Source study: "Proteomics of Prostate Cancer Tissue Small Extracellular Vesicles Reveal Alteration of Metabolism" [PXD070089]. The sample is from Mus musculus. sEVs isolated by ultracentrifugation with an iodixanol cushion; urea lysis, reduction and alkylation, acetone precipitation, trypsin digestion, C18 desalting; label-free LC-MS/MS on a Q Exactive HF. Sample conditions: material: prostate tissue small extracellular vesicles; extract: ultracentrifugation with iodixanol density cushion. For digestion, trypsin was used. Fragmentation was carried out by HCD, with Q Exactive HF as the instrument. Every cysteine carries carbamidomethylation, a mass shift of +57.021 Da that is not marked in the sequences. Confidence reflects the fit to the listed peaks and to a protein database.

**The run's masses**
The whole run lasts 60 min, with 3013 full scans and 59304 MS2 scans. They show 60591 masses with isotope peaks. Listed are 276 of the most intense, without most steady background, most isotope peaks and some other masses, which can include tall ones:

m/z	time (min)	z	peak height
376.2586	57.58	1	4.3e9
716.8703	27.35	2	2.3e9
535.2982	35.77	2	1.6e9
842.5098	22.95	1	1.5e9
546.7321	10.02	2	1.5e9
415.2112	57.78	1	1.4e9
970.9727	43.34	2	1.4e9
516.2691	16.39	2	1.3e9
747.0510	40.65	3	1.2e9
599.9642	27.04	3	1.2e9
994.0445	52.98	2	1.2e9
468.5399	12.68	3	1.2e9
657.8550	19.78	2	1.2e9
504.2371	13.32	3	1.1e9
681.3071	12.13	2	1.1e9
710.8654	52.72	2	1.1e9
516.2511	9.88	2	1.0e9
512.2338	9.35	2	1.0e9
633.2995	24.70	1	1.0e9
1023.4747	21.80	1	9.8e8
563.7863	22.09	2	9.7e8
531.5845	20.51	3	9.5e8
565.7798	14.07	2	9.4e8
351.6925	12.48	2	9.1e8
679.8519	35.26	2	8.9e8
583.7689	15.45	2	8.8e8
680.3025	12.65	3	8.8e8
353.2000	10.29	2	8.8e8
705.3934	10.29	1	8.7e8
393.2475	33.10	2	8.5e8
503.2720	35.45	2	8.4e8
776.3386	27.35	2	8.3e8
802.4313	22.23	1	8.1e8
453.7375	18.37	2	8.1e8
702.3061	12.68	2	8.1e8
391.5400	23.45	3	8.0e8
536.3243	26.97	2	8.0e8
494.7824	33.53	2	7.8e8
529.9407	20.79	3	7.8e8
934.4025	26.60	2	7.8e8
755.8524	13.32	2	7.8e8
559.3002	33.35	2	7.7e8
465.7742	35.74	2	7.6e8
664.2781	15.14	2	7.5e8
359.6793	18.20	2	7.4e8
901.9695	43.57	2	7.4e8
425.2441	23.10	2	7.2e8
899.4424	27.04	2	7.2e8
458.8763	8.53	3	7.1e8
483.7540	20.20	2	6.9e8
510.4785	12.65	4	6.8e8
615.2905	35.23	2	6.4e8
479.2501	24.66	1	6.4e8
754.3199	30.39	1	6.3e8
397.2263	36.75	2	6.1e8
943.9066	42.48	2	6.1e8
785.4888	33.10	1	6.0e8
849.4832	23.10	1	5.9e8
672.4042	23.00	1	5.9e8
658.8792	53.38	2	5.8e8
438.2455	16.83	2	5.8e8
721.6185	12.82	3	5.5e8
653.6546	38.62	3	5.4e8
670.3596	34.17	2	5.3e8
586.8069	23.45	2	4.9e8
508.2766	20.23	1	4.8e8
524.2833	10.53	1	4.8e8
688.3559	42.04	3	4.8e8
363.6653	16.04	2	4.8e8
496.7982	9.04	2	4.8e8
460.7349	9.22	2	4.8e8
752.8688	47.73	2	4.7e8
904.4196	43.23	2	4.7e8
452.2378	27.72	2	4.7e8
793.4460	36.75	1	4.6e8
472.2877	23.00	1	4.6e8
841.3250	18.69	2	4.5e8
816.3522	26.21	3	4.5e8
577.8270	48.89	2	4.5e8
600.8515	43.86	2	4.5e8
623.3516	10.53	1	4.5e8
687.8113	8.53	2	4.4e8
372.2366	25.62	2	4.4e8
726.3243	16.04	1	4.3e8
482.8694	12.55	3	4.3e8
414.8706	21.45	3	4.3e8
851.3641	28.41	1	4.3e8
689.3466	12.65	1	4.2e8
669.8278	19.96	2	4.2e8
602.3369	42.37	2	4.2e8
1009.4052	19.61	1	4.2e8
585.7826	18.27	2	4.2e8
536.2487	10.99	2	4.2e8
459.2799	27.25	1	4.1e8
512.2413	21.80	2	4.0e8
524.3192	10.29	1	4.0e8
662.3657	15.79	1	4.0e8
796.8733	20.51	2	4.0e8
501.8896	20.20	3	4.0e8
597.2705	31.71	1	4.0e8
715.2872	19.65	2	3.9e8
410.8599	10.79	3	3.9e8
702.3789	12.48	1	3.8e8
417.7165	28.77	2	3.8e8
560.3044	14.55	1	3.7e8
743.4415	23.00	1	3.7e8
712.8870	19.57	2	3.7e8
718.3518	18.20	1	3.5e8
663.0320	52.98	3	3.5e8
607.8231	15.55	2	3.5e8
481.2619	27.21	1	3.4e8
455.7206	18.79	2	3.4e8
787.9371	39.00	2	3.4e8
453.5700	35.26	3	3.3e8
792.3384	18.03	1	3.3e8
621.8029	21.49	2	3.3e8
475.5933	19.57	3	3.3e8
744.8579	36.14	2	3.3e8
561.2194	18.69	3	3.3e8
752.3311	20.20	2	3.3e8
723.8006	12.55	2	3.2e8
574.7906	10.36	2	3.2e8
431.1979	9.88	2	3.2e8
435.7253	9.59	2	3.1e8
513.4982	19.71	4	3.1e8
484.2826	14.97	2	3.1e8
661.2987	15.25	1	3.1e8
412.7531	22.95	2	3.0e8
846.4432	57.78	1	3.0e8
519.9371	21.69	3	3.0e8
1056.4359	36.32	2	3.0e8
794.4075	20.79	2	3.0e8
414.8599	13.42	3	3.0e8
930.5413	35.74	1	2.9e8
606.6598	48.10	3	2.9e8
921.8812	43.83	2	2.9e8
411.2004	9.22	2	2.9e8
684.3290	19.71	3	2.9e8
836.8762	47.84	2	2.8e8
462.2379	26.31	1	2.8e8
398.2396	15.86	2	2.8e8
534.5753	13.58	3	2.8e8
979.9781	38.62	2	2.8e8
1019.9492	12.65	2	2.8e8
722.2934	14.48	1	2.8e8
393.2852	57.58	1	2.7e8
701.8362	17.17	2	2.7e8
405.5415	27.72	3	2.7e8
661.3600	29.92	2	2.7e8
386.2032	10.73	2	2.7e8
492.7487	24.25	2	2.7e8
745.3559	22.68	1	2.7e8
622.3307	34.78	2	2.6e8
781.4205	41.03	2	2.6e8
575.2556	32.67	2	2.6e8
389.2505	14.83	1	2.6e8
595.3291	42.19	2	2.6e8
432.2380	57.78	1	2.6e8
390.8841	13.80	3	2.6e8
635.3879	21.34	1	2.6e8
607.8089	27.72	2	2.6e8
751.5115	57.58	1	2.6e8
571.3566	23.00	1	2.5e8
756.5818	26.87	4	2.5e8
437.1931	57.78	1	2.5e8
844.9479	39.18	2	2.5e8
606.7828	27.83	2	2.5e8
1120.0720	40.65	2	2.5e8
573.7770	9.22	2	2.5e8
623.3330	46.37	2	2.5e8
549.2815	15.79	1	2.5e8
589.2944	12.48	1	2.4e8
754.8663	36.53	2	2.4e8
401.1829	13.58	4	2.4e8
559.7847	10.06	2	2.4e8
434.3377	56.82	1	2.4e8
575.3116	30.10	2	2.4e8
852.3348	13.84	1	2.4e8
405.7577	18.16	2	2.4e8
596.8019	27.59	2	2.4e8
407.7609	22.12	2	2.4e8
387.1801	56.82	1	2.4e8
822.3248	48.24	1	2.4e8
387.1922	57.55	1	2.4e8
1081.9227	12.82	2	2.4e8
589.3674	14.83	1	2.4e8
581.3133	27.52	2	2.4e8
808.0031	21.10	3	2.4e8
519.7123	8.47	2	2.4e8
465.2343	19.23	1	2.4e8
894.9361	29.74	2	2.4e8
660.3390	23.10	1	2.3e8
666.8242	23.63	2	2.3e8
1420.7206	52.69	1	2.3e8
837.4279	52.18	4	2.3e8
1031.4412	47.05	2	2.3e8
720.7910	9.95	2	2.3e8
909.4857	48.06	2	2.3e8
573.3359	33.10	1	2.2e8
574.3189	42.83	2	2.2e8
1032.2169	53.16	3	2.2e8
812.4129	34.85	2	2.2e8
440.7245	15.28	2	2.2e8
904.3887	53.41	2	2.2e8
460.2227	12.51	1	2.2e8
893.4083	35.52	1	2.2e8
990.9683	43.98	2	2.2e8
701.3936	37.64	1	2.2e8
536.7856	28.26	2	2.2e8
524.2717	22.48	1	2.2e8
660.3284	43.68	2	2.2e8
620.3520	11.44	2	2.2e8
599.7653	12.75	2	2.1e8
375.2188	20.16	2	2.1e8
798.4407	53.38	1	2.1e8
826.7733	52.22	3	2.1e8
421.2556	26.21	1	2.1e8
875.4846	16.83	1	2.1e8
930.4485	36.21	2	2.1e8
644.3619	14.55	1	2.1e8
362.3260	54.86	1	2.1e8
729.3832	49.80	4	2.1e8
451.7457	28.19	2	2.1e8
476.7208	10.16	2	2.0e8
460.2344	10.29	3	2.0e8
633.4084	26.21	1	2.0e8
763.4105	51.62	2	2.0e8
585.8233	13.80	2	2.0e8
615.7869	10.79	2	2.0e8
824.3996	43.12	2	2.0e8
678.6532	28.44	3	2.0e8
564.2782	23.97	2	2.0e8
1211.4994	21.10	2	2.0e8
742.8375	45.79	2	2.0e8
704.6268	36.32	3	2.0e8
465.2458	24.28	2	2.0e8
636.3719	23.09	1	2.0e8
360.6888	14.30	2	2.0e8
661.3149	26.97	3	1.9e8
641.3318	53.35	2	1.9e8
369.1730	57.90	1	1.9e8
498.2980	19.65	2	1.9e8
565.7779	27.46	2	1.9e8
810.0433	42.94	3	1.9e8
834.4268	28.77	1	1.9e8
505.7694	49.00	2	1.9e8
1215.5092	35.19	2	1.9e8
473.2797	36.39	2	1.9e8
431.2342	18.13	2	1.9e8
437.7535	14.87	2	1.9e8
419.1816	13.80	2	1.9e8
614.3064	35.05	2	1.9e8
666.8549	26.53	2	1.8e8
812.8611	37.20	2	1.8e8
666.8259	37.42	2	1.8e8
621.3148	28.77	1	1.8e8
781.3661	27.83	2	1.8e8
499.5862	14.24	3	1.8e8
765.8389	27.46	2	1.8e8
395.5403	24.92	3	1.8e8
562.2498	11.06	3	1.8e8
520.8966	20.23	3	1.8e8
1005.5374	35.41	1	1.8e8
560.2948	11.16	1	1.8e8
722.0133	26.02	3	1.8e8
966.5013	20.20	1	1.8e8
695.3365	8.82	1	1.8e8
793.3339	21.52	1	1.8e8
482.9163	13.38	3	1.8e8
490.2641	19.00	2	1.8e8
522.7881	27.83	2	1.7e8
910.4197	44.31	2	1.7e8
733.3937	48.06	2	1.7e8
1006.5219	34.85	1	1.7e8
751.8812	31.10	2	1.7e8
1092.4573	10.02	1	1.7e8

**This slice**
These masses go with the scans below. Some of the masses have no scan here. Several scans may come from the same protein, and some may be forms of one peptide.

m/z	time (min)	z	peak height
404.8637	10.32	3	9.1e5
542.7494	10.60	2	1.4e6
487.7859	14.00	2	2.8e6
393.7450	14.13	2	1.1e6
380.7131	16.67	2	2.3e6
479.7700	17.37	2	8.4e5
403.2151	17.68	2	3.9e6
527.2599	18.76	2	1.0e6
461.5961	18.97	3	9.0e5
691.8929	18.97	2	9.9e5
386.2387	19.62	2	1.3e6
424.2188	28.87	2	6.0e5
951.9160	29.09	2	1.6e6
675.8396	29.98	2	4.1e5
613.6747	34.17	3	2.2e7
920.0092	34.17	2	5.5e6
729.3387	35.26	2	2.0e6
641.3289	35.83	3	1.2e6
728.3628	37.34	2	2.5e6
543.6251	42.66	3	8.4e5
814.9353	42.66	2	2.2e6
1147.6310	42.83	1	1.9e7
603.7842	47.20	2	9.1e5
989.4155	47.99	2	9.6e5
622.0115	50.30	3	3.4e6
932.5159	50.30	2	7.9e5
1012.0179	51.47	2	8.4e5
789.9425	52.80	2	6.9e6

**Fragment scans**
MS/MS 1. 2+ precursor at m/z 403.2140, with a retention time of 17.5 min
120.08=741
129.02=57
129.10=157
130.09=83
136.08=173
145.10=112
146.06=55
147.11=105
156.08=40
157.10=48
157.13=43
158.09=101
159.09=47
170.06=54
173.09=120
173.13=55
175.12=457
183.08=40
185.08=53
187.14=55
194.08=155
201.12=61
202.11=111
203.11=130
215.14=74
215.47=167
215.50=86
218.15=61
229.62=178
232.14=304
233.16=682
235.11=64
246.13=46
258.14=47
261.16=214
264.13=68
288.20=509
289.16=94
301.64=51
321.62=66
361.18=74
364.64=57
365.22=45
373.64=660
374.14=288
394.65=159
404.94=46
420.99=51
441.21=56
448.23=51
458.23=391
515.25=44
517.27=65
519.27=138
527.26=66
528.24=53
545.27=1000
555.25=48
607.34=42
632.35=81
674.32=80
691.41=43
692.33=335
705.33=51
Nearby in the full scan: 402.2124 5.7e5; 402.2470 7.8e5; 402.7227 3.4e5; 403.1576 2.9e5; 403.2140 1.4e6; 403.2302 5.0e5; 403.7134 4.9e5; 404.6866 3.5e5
Possible peptides: {"IFSPEGR": "firm, 99%"}
Source protein: Proteasome subunit alpha type-6 (Psma6, Q9QUM9) (or a close relative)
Annotated peaks:
- 120.08: immonium F
- 158.09: y1-NH3
- 175.12: y1
- 229.62: y4²⁺
- 232.14: y2
- 233.16: a2
- 235.11: internal-FS
- 261.16: b2
- 264.13: y5-H2O²⁺
- 361.18: y3
- 441.21: y4-NH3
- 458.23: y4
- 527.26: y5-H2O
- 528.24: y5-NH3
- 545.27: y5
- 674.32: y6-H2O
- 692.33: y6

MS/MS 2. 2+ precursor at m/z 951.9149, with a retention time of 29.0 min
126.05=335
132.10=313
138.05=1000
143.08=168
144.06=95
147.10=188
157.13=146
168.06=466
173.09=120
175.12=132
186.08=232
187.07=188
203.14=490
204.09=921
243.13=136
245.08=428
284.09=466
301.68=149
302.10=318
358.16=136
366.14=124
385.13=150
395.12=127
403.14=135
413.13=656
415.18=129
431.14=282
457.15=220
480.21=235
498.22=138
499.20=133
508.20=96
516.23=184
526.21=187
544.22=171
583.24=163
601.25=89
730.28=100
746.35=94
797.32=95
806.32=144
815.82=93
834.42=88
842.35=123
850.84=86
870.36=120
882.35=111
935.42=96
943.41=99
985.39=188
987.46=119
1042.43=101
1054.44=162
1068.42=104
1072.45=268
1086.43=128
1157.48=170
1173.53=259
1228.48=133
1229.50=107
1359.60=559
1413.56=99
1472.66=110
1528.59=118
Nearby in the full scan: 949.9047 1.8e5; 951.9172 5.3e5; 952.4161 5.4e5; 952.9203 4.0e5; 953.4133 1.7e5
Possible peptides: {"EGDELGEGERPEDDTAAI": "firm, 99%"}
Source protein: Caveolae-associated protein 1 (Cavin1, O54724)
Annotated peaks:
- 132.10: y1
- 143.08: internal-AA
- 173.09: internal-TA
- 187.07: b2
- 203.14: y2
- 243.13: internal-EL
- 245.08: internal-DE
- 284.09: b3-H2O
- 302.10: b3
- 358.16: internal-DEL
- 403.14: a4
- 413.13: b4-H2O
- 415.18: internal-GDEL
- 431.14: b4
- 457.15: internal-PEDD
- 516.23: a5
- 526.21: b5-H2O
- 544.22: b5
- 583.24: b6-H2O
- 601.25: b6
- 730.28: b7
- 806.32: b15-H2O²⁺
- 842.35: b16-NH3²⁺
- 850.84: b16²⁺
- 943.41: prec-NH3²⁺
- 987.46: y9
- 1054.44: b10-H2O
- 1072.45: b10
- 1173.53: y11
- 1359.60: y13
- 1413.56: b13
- 1472.66: y14
- 1528.59: b14

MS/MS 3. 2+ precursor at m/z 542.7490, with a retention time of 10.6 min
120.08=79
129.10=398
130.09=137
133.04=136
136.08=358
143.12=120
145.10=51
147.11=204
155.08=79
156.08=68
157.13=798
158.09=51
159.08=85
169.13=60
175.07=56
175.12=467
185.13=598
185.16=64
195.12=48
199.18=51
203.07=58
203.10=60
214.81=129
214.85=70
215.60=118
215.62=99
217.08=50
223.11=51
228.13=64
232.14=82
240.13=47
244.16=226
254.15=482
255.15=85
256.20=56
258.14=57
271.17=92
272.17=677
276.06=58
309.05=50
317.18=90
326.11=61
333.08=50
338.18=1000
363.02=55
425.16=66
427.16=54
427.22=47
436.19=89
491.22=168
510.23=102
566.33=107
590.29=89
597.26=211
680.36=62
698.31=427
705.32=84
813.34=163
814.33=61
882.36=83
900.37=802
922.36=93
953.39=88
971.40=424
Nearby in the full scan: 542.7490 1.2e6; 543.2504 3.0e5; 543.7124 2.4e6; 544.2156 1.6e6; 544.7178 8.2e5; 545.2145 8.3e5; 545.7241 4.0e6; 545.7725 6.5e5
Possible peptides: {"IASDTSGDYR": "firm, 99%"}
Source protein: Annexin A7 (Anxa7, Q07076)
Annotated peaks:
- 136.08: immonium Y
- 157.13: a2
- 158.09: y1-NH3
- 159.08: internal-AS
- 175.07: internal-SD-CO
- 175.12: y1
- 185.13: b2
- 203.07: internal-SD
- 217.08: internal-DT
- 244.16: a3
- 254.15: b3-H2O
- 338.18: y2
- 510.23: y4
- 597.26: y5
- 698.31: y6
- 813.34: y7
- 882.36: y8-H2O
- 900.37: y8
- 953.39: y9-H2O
- 971.40: y9

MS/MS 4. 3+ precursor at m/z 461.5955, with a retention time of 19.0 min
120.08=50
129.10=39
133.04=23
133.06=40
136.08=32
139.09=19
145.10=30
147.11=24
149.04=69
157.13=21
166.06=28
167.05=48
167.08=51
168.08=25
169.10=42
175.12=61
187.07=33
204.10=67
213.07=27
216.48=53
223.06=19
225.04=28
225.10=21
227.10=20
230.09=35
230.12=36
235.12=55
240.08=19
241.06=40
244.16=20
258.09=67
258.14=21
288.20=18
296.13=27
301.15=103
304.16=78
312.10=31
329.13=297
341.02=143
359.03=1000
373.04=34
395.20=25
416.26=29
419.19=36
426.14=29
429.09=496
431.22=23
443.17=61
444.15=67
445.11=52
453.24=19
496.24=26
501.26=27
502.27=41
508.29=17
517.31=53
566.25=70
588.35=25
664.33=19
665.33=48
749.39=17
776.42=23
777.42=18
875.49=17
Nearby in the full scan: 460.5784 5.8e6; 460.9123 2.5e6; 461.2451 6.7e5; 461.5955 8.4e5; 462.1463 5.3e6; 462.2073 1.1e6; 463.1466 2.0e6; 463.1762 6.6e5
Possible peptides: {"IASHVVSTATQLR": "good, 90%"}
Source protein: Reticulon-2 (Rtn2, O70622)
Annotated peaks:
- 157.13: a2
- 175.12: y1
- 244.16: a3
- 288.20: y2
- 416.26: y3
- 508.29: b5
- 517.31: y4
- 588.35: y5
- 776.42: y7
- 777.42: b8-H2O
- 875.49: y8

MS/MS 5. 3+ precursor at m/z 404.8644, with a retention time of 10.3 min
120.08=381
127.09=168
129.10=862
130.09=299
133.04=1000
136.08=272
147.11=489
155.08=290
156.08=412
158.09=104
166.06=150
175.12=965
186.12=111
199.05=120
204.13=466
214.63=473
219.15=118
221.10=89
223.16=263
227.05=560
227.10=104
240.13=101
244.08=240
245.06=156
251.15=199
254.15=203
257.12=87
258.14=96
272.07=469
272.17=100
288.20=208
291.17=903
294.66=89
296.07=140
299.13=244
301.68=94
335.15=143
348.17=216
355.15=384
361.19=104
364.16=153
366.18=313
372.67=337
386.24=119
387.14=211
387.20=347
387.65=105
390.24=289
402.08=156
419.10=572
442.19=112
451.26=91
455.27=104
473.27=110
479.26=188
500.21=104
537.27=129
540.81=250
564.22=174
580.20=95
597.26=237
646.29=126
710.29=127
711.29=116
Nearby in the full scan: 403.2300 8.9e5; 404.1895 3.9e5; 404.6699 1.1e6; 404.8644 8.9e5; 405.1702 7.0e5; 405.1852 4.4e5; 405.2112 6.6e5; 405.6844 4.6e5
Possible peptides: {"HIDIHPENTH": "good, 90%"}
Source protein: Glucosamine-6-phosphate deaminase 1 (Gnpda1, O88958)
Annotated peaks:
- 156.08: y1
- 223.16: a2
- 240.13: b4²⁺
- 251.15: b2
- 257.12: y2
- 299.13: y5²⁺
- 348.17: b3-H2O
- 366.18: b3
- 451.26: a4
- 479.26: b4
- 500.21: y4
- 597.26: y5

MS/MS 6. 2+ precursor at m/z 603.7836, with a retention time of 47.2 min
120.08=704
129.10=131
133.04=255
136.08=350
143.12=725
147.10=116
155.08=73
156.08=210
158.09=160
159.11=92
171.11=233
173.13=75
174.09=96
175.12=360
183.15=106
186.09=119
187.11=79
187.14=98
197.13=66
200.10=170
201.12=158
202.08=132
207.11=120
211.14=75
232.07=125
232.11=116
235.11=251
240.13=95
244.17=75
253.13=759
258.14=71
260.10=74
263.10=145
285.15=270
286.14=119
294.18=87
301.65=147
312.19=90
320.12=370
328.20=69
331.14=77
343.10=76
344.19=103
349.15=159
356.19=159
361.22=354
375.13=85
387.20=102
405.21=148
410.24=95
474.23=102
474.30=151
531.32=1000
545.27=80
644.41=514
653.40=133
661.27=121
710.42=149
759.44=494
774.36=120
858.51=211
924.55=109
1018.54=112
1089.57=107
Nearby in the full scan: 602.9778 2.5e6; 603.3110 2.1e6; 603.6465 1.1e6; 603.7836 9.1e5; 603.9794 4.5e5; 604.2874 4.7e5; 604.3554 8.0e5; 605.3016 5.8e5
Possible peptides: {"FDGILGMGYPH": "firm, 99%"}
Source protein: Cathepsin D (Ctsd, P18242)
Annotated peaks:
- 120.08: immonium F
- 136.08: immonium Y
- 156.08: y1
- 253.13: y2
- 263.10: b2
- 320.12: b3
- 331.14: y6²⁺
- 661.27: y6
- 774.36: y7

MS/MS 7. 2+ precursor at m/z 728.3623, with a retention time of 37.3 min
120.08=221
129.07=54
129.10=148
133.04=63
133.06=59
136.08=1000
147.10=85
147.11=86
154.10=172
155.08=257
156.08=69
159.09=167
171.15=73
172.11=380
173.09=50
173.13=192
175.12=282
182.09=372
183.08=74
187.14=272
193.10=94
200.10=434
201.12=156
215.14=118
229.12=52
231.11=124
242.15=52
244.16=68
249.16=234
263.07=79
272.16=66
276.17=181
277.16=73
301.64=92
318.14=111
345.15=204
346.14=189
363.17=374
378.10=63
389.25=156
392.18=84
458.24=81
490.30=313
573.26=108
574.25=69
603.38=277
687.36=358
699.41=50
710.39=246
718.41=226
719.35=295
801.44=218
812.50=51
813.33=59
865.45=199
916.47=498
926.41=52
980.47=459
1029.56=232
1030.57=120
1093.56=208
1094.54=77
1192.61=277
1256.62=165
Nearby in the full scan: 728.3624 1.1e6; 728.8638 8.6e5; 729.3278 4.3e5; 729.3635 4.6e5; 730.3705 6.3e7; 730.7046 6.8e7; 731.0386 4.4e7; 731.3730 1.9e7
Possible peptides: {"QAYLDM(ox)DLTLTR": "firm, 99%"}
Source protein: Reticulon-2 (Rtn2, O70622)
Annotated peaks:
- 136.08: immonium Y
- 172.11: a2
- 175.12: y1
- 182.09: b2-H2O
- 183.08: b2-NH3
- 187.14: internal-LT-CO
- 200.10: b2
- 201.12: internal-LD-CO
- 215.14: internal-LT
- 229.12: internal-LD
- 249.16: internal-YL-CO
- 263.07: internal-DM(ox)
- 276.17: y2
- 277.16: internal-YL
- 345.15: b3-H2O
- 346.14: b3-NH3
- 363.17: b3
- 378.10: internal-DM(ox)D
- 389.25: y3
- 392.18: internal-YLD
- 458.24: b4-H2O
- 490.30: y4
- 573.26: b5-H2O
- 574.25: b5-NH3
- 603.38: y5
- 718.41: y6
- 719.35: prec-H2O²⁺
- 801.44: y7-CH4SO
- 865.45: y7
- 916.47: y8-CH4SO
- 980.47: y8
- 1029.56: y9-CH4SO
- 1093.56: y9
- 1192.61: y10-CH4SO
- 1256.62: y10

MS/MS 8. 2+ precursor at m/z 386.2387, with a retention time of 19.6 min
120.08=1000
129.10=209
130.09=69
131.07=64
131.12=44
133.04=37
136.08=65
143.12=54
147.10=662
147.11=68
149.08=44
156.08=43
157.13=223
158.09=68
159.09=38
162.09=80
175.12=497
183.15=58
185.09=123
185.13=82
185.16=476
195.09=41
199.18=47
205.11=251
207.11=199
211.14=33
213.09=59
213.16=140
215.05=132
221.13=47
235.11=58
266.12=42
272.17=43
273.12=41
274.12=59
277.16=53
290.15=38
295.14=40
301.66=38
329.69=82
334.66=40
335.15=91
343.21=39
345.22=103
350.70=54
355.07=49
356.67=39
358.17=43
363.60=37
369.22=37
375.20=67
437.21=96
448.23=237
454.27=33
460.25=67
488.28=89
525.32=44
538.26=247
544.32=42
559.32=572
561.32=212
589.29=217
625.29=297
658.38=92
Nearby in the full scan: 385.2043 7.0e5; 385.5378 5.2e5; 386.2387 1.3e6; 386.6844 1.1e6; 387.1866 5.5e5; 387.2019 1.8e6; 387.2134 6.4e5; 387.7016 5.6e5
Possible peptides: {"LVALAER": "firm, 99%"}
Source protein: Proteasome subunit alpha type-6 (Psma6, Q9QUM9)
Annotated peaks:
- 158.09: y1-NH3
- 175.12: y1
- 185.16: a2
- 213.16: b2
- 358.17: y3-NH3
- 375.20: y3
- 488.28: y4
- 559.32: y5
- 658.38: y6

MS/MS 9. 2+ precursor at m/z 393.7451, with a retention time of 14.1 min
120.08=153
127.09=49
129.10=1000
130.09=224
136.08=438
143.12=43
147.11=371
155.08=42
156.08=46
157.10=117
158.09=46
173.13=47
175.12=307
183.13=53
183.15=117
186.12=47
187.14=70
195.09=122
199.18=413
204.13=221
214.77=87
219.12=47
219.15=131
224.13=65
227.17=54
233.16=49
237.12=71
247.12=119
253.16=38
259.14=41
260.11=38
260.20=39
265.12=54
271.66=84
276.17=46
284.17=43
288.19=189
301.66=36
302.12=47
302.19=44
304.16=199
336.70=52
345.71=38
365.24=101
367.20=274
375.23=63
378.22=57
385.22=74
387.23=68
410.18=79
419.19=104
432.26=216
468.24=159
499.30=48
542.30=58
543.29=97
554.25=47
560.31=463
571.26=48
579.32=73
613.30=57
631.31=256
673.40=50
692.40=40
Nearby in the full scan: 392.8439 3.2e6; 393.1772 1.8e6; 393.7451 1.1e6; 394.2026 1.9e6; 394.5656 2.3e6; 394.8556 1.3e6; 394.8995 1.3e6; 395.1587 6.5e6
Possible peptides: {"LIQGVTR": "firm, 99%"}
Source protein: Aminopeptidase N (Anpep, P97449)
Annotated peaks:
- 158.09: y1-NH3
- 175.12: y1
- 199.18: a2
- 227.17: b2
- 259.14: y2-NH3
- 271.66: y5-H2O²⁺
- 276.17: y2
- 432.26: y4
- 542.30: y5-H2O
- 543.29: y5-NH3
- 560.31: y5
- 673.40: y6

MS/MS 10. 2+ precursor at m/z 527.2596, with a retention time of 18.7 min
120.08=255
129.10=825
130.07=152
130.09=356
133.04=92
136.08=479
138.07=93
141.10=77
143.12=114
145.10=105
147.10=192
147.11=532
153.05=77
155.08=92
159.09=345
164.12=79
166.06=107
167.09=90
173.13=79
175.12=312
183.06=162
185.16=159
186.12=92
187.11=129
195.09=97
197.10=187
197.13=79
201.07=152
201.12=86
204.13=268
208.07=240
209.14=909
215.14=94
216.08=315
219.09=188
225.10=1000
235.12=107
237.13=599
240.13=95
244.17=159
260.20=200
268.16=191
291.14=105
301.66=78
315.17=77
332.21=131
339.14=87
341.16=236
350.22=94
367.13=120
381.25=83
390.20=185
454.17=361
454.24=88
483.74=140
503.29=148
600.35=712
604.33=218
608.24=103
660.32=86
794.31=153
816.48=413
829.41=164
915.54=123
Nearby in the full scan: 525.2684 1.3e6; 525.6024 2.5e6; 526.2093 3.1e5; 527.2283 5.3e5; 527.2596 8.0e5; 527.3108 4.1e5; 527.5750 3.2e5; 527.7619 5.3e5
Possible peptides: {"SHNDPGWLK": "good, 95%"}
Source protein: Alpha-mannosidase 2 (Man2a1, P27046) (or a close relative)
Annotated peaks:
- 129.10: y1-H2O
- 130.09: y1-NH3
- 147.11: y1
- 159.09: immonium W
- 197.10: a2
- 225.10: b2
- 260.20: y2
- 339.14: b3
- 341.16: internal-PGW
- 367.13: internal-HND
- 454.17: b4
- 454.24: internal-PGWL
- 483.74: y8²⁺
- 600.35: y5
- 608.24: b6
- 794.31: b7
- 829.41: y7

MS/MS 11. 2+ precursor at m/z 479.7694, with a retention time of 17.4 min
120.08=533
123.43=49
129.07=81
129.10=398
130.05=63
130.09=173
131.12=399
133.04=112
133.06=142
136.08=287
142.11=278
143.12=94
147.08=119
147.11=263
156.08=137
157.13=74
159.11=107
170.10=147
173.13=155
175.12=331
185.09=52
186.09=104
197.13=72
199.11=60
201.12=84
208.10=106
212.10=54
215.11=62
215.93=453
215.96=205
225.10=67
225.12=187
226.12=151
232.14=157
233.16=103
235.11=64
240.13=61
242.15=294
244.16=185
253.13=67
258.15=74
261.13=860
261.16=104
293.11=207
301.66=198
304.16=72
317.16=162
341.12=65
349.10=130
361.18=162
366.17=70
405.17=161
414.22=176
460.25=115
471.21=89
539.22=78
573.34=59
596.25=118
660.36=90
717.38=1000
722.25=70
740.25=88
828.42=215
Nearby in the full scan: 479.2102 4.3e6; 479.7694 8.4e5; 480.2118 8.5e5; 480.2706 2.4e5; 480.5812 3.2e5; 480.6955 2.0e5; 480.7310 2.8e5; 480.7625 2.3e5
Possible peptides: {"LQGSLVEGR": "firm, 99%"}
Source protein: Aminopeptidase N (Anpep, P97449)
Annotated peaks:
- 175.12: y1
- 215.11: y2-NH3
- 225.12: b2-NH3
- 232.14: y2
- 240.13: internal-GSL-H2O
- 242.15: b2
- 258.15: internal-GSL
- 361.18: y3
- 414.22: y8-H2O²⁺
- 460.25: y4
- 573.34: y5
- 660.36: y6
- 717.38: y7
- 828.42: y8-NH3

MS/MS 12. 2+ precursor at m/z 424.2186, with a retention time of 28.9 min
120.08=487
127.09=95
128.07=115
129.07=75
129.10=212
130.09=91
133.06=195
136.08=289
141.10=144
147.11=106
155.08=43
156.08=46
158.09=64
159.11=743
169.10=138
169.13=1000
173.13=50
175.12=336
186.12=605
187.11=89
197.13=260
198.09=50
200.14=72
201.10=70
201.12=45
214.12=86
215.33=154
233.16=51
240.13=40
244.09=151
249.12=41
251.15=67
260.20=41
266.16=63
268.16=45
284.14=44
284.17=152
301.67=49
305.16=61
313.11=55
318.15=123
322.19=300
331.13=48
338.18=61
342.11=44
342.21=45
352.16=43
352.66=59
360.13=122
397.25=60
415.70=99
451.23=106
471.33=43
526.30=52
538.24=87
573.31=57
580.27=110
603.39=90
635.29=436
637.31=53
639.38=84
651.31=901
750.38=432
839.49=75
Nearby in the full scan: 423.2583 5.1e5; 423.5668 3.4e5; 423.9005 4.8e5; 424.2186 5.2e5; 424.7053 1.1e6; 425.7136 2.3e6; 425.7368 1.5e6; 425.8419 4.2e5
Possible peptides: {"PVAEEFR": "firm, 99%"}
Source protein: Apolipoprotein A-I (Apoa1, Q00623)
Annotated peaks:
- 120.08: immonium F
- 158.09: y1-NH3
- 169.13: a2
- 175.12: y1
- 197.13: b2
- 268.16: b3
- 305.16: y2-NH3
- 322.19: y2
- 451.23: y3
- 580.27: y4
- 651.31: y5
- 750.38: y6

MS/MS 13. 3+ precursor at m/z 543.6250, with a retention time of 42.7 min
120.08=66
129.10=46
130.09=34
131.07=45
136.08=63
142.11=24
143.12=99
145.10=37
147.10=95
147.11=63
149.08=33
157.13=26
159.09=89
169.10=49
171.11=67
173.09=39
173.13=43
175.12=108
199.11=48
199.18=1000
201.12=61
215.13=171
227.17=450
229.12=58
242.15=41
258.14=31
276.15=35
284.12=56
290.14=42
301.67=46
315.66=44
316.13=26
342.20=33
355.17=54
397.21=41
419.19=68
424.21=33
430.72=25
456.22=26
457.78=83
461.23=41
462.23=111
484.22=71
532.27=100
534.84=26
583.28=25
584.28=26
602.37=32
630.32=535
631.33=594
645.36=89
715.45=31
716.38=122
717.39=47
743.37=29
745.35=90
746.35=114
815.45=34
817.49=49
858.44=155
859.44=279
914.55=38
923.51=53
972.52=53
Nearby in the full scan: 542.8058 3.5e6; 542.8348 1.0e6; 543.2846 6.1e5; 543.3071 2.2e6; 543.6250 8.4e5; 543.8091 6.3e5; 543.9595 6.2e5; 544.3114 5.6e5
Possible peptides: {"TALGSGQGAAVALLEDR": "good, 90%"}
Source protein: Proteasome subunit beta type-10 (Psmb10, O35955)
Annotated peaks:
- 145.10: a2
- 173.09: b2
- 175.12: y1
- 290.14: y2
- 419.19: y3
- 532.27: y4
- 645.36: y5
- 716.38: y6
- 743.37: b9
- 815.45: y7

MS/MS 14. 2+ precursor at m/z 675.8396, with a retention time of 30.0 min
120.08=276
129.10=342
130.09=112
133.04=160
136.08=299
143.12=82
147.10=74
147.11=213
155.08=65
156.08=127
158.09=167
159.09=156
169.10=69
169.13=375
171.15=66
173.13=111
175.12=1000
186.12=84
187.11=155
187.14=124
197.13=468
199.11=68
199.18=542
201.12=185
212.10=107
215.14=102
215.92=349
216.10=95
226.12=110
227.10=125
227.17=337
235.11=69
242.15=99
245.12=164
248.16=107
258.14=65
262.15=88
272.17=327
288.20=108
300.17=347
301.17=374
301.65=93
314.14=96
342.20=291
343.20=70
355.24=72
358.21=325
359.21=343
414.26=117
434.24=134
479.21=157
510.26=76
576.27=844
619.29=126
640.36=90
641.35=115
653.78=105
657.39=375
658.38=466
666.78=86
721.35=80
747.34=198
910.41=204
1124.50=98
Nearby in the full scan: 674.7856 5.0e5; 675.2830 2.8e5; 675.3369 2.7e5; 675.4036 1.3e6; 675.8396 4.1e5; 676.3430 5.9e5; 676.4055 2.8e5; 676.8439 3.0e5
Possible peptides: {"LLDVYAGPCSQK": "firm, 99%"}
Source protein: Dipeptidyl peptidase 4 (Dpp4, P28843)
Annotated peaks:
- 129.10: y1-H2O
- 130.09: y1-NH3
- 133.04: immonium C(cam)
- 136.08: immonium Y
- 147.11: y1
- 199.18: a2
- 227.17: b2
- 258.14: y2-NH3
- 342.20: b3
- 619.29: y5
- 747.34: y7
- 910.41: y8
- 1124.50: y10

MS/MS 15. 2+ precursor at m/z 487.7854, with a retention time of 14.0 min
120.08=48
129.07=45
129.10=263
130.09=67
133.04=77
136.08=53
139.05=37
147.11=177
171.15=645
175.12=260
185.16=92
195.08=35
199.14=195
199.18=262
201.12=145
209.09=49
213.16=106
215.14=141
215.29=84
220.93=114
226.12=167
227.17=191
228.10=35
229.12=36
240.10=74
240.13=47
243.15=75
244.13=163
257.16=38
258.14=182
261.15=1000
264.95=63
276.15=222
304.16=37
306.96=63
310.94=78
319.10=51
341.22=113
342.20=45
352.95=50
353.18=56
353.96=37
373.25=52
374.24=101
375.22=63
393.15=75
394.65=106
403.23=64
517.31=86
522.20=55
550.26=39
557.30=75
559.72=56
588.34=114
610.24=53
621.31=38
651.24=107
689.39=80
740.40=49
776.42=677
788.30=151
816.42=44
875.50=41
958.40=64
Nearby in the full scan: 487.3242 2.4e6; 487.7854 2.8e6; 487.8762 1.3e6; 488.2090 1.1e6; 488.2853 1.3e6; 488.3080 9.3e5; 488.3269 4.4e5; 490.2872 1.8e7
Compared with scan 4, the neutral mass is about 408.21 Da lighter. The peaks in common include scan 4's y1, y4, y5, y7 and y8.
Possible peptides: {"VVSTATQLR": "firm, 99%"}
Source protein: Reticulon-2 (Rtn2, O70622)
Annotated peaks:
- 171.15: a2
- 175.12: y1
- 199.14: b2
- 517.31: y4
- 588.34: y5
- 689.39: y6
- 776.42: y7
- 875.50: y8

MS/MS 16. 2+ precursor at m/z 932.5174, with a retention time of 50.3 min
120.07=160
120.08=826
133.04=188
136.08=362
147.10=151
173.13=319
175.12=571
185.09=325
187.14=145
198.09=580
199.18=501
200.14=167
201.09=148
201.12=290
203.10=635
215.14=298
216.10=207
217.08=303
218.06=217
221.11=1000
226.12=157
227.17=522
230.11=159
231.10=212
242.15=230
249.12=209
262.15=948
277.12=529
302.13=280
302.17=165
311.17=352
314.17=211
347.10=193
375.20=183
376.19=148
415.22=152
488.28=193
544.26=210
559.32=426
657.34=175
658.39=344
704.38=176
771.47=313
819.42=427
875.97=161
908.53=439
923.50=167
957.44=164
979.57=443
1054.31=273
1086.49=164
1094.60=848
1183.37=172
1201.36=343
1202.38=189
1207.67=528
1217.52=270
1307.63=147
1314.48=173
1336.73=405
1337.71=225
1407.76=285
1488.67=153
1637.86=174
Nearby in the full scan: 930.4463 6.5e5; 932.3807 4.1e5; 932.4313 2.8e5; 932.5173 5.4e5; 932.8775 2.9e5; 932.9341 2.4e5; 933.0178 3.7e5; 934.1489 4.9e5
Against scan 8, this peptide measures about 1092.56 Da heavier. Recurring here: that scan's y1, y3, y4, y5 and y6.
Possible peptides: {"ILTEAEIDAHLVALAER": "firm, 99%"}
Source protein: Proteasome subunit alpha type-6 (Psma6, Q9QUM9)
Annotated peaks:
- 175.12: y1
- 199.18: a2
- 227.17: b2
- 302.13: internal-TEA
- 314.17: internal-AEI
- 375.20: y3
- 415.22: internal-LTEA
- 488.28: y4
- 559.32: y5
- 657.34: b6
- 658.39: y6
- 704.38: y13²⁺
- 771.47: y7
- 819.42: y15²⁺
- 875.97: y16²⁺
- 908.53: y8
- 923.50: prec-H2O²⁺
- 979.57: y9
- 1094.60: y10
- 1207.67: y11
- 1336.73: y12
- 1407.76: y13
- 1637.86: y15

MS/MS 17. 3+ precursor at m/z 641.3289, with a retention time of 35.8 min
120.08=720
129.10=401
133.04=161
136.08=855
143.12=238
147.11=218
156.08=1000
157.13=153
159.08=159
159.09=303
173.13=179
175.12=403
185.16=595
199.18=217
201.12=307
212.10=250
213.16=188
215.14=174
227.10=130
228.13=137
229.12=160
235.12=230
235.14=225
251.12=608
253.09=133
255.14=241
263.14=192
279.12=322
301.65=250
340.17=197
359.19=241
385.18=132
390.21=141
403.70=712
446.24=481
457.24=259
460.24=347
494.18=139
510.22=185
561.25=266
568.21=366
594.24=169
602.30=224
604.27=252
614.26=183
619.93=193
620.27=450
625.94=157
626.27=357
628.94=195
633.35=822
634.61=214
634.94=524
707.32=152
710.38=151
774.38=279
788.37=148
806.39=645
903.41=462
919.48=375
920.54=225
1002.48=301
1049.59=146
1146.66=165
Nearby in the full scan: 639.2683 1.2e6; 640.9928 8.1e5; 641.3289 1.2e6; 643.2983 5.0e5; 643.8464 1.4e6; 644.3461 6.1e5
Possible peptides: none found

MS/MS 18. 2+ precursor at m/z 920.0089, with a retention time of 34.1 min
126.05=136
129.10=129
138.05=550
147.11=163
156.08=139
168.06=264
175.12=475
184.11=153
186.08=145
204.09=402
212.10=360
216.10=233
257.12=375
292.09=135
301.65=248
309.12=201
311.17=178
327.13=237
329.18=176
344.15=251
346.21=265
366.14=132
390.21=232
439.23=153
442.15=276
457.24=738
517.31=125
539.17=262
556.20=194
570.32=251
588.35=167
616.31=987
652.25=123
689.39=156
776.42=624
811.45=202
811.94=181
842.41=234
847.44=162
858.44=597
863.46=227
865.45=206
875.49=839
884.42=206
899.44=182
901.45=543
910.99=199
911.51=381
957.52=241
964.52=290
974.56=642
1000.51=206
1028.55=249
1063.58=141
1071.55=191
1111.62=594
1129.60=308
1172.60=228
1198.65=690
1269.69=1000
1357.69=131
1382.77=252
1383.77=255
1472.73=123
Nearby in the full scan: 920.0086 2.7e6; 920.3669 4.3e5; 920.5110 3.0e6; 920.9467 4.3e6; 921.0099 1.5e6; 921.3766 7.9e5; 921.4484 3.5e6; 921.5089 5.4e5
Against scan 4, this peptide measures about 456.24 Da heavier. The peaks in common include scan 4's y1, y4, y5, y7 and y8. Shifted by that mass: scan 4's b5 to 964.52 (b9 here).
Possible peptides: {"LSQQIASHVVSTATQLR": "firm, 99%"}
Source protein: Reticulon-2 (Rtn2, O70622)
Annotated peaks:
- 175.12: y1
- 216.10: internal-SQ
- 257.12: internal-QQ
- 311.17: b3-H2O
- 329.18: b3
- 344.15: internal-SQQ
- 439.23: b4-H2O
- 457.24: b4
- 517.31: y4
- 570.32: b5
- 588.35: y5
- 689.39: y6
- 776.42: y7
- 811.45: y15-NH3²⁺
- 847.44: b8-H2O
- 863.46: y16²⁺
- 865.45: b8
- 875.49: y8
- 910.99: prec-H2O²⁺
- 964.52: b9
- 974.56: y9
- 1063.58: b10
- 1111.62: y10
- 1198.65: y11
- 1269.69: y12
- 1382.77: y13
- 1383.77: y13 13C

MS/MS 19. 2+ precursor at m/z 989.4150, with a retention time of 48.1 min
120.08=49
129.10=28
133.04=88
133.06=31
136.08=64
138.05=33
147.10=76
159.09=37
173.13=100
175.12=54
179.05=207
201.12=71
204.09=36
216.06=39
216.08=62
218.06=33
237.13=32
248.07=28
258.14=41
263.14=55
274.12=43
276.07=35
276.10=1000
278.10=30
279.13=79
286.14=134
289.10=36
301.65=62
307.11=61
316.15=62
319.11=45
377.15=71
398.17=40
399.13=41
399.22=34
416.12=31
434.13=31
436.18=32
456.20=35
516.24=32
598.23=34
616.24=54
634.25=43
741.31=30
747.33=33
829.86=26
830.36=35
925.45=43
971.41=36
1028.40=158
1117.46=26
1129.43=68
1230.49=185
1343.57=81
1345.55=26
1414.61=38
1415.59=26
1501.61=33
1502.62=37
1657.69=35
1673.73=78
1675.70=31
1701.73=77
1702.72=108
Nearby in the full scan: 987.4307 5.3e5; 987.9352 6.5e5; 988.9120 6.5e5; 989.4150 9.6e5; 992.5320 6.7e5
Possible peptides: unassigned

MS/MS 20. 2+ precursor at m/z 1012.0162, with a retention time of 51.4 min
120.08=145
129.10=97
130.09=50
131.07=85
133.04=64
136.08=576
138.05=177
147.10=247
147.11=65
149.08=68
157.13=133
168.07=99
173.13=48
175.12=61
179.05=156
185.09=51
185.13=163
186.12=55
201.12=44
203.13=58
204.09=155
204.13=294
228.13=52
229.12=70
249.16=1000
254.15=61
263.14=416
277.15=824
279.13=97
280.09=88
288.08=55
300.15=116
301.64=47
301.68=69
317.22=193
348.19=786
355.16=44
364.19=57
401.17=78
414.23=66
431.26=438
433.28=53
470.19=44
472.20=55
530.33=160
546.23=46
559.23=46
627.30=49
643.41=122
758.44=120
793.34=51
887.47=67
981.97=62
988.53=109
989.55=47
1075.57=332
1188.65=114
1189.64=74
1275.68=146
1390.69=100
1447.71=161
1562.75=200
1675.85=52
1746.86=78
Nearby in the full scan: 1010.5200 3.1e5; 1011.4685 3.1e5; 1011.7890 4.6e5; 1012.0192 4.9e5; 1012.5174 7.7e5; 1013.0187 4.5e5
Possible peptides: {"YIALDGDSLSTEDLVNLGK": "firm, 99%"}
Source protein: Histidine ammonia-lyase (Hal, P35492)
Annotated peaks:
- 129.10: y1-H2O
- 130.09: y1-NH3
- 136.08: immonium Y
- 147.11: y1
- 157.13: internal-IA-CO
- 173.13: internal-SL-CO
- 185.13: internal-IA
- 186.12: y2-H2O
- 201.12: internal-SL
- 204.13: y2
- 228.13: internal-NL
- 229.12: internal-LD
- 249.16: a2
- 277.15: b2
- 288.08: internal-DGD
- 300.15: internal-ALD
- 317.22: y3
- 348.19: b3
- 401.17: internal-LDGD
- 414.23: y4-NH3
- 431.26: y4
- 530.33: y5
- 643.41: y6
- 758.44: y7
- 887.47: y8
- 988.53: y9
- 1075.57: y10
- 1188.65: y11
- 1275.68: y12
- 1390.69: y13
- 1447.71: y14
- 1562.75: y15
- 1675.85: y16
- 1746.86: y17

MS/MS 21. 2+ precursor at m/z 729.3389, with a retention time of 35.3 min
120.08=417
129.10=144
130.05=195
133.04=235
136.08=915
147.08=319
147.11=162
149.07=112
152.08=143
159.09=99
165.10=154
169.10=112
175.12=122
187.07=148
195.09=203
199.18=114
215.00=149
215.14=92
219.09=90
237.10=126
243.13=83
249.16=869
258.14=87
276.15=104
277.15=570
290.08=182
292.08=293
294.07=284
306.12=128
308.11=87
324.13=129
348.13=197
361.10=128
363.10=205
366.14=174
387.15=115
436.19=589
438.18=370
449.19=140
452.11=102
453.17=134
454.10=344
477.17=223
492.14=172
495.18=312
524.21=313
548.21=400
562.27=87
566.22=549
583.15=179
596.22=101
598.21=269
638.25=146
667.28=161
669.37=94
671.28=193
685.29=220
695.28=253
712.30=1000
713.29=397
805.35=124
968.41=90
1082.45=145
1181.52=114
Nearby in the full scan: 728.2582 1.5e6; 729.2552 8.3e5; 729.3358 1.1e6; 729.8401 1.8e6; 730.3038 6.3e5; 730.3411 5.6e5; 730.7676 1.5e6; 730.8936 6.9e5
Possible peptides: {"YLVNYDENNWK": "good, 90%"}
Source protein: Aminopeptidase N (Anpep, P97449)
Annotated peaks:
- 129.10: y1-H2O
- 136.08: immonium Y
- 147.11: y1
- 159.09: immonium W
- 249.16: a2
- 277.15: b2
- 805.35: y6
- 968.41: y7
- 1082.45: y8
- 1181.52: y9

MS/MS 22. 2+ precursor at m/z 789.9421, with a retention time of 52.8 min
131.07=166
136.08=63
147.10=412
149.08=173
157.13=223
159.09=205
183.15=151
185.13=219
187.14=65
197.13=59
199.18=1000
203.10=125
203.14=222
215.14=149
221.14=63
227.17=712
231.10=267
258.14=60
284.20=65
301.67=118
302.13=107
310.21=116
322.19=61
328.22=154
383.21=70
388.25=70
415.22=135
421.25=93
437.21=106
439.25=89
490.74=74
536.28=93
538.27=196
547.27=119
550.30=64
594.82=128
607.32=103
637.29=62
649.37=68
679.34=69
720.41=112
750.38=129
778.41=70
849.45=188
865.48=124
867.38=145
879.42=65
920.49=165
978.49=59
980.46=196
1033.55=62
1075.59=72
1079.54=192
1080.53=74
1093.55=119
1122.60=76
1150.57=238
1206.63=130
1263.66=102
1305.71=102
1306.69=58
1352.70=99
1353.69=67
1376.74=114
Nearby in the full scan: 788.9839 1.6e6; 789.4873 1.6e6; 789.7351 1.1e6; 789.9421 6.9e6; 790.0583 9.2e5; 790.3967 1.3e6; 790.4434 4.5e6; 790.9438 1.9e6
Relative to scan 16, the neutral mass is about 285.15 Da lighter. Recurring here: scan 16's b2. Moved by the same mass: that scan's y4 to 203.14 (y2 here), y13 to 1122.60 (y11 here), y15 to 1352.70 (y13 here).
Possible peptides: {"ILTEAEIDAHLVALA": "firm, 99%"}
Source protein: Proteasome subunit alpha type-6 (Psma6, Q9QUM9)
Annotated peaks:
- 185.13: y2-H2O
- 199.18: a2
- 203.14: y2
- 227.17: b2
- 284.20: internal-LVA
- 302.13: internal-TEA
- 310.21: b3-H2O
- 322.19: internal-AHL
- 328.22: b3
- 415.22: internal-LTEA
- 421.25: internal-AHLV
- 437.21: internal-IDAH
- 439.25: b4-H2O
- 538.27: b10-H2O²⁺
- 547.27: b10²⁺
- 594.82: b11-H2O²⁺
- 1093.55: b10
- 1122.60: y11
- 1206.63: b11
- 1305.71: b12
- 1352.70: y13
- 1376.74: b13

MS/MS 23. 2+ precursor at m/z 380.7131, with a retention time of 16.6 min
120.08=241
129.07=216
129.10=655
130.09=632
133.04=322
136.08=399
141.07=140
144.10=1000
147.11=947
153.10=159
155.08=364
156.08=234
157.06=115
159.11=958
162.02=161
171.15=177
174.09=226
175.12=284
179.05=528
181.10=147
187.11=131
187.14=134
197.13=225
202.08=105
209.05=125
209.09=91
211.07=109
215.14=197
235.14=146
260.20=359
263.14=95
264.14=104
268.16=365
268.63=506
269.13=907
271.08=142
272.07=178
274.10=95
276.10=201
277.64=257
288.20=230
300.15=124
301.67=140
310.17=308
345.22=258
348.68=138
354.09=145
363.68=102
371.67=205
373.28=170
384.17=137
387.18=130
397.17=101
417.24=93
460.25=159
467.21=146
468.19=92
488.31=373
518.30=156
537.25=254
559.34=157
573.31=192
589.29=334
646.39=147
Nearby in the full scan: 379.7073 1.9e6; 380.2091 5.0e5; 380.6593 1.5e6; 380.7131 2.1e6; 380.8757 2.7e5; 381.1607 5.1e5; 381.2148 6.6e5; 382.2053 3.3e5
Possible peptides: {"NSEGLLK": "good, 90%"}
Source protein: Beclin 1-associated autophagy-related key regulator (Atg14, Q8CDJ3)
Annotated peaks:
- 129.10: y1-H2O
- 130.09: y1-NH3
- 147.11: y1
- 174.09: a2
- 202.08: b2
- 260.20: y2
- 373.28: y3
- 559.34: y5

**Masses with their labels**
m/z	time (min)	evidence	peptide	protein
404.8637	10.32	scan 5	HIDIHPENTH	Gnpda1
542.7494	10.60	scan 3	IASDTSGDYR	Anxa7
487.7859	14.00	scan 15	VVSTATQLR	Rtn2
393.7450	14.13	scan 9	LIQGVTR	Anpep
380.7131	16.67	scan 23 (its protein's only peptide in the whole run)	NSEGLLK	Atg14 (rests on one peptide)
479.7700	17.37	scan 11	LQGSLVEGR	Anpep
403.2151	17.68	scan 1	IFSPEGR	Psma6 (or a close relative)
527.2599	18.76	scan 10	SHNDPGWLK	Man2a1 (or a close relative)
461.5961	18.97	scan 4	IASHVVSTATQLR	Rtn2
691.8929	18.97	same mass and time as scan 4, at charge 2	IASHVVSTATQLR	Rtn2
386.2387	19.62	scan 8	LVALAER	Psma6
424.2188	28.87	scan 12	PVAEEFR	Apoa1
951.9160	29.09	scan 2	EGDELGEGERPEDDTAAI	Cavin1
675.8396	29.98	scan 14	LLDVYAGPCSQK	Dpp4
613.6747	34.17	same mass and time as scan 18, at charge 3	LSQQIASHVVSTATQLR	Rtn2
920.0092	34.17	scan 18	LSQQIASHVVSTATQLR	Rtn2
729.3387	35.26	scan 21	YLVNYDENNWK	Anpep
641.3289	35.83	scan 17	not assigned	-
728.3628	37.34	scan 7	QAYLDM(ox)DLTLTR	Rtn2
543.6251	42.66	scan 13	TALGSGQGAAVALLEDR	Psmb10
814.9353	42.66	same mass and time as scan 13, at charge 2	TALGSGQGAAVALLEDR	Psmb10
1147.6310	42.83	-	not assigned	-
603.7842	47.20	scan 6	FDGILGMGYPH	Ctsd
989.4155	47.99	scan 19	not assigned	-
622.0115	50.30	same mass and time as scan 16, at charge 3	ILTEAEIDAHLVALAER	Psma6
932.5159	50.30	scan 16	ILTEAEIDAHLVALAER	Psma6
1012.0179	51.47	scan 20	YIALDGDSLSTEDLVNLGK	Hal
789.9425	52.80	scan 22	ILTEAEIDAHLVALA	Psma6

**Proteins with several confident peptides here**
- Scans 1, 8, 16 and 22: 4 peptides of Proteasome subunit alpha type-6 (Psma6, Q9QUM9). These scans cover residues 15-21 and 229-245 of its 246 residues. 1 of the peptides could also come from a close relative.
- Scans 4, 7, 15 and 18: 4 peptides of Reticulon-2 (Rtn2, O70622). These scans cover residues 341-352 and 358-374 of its 471 residues.
- Scans 9, 11 and 21: 3 peptides of Aminopeptidase N (Anpep, P97449). These scans cover residues 166-174, 629-639 and 900-906 of its 966 residues.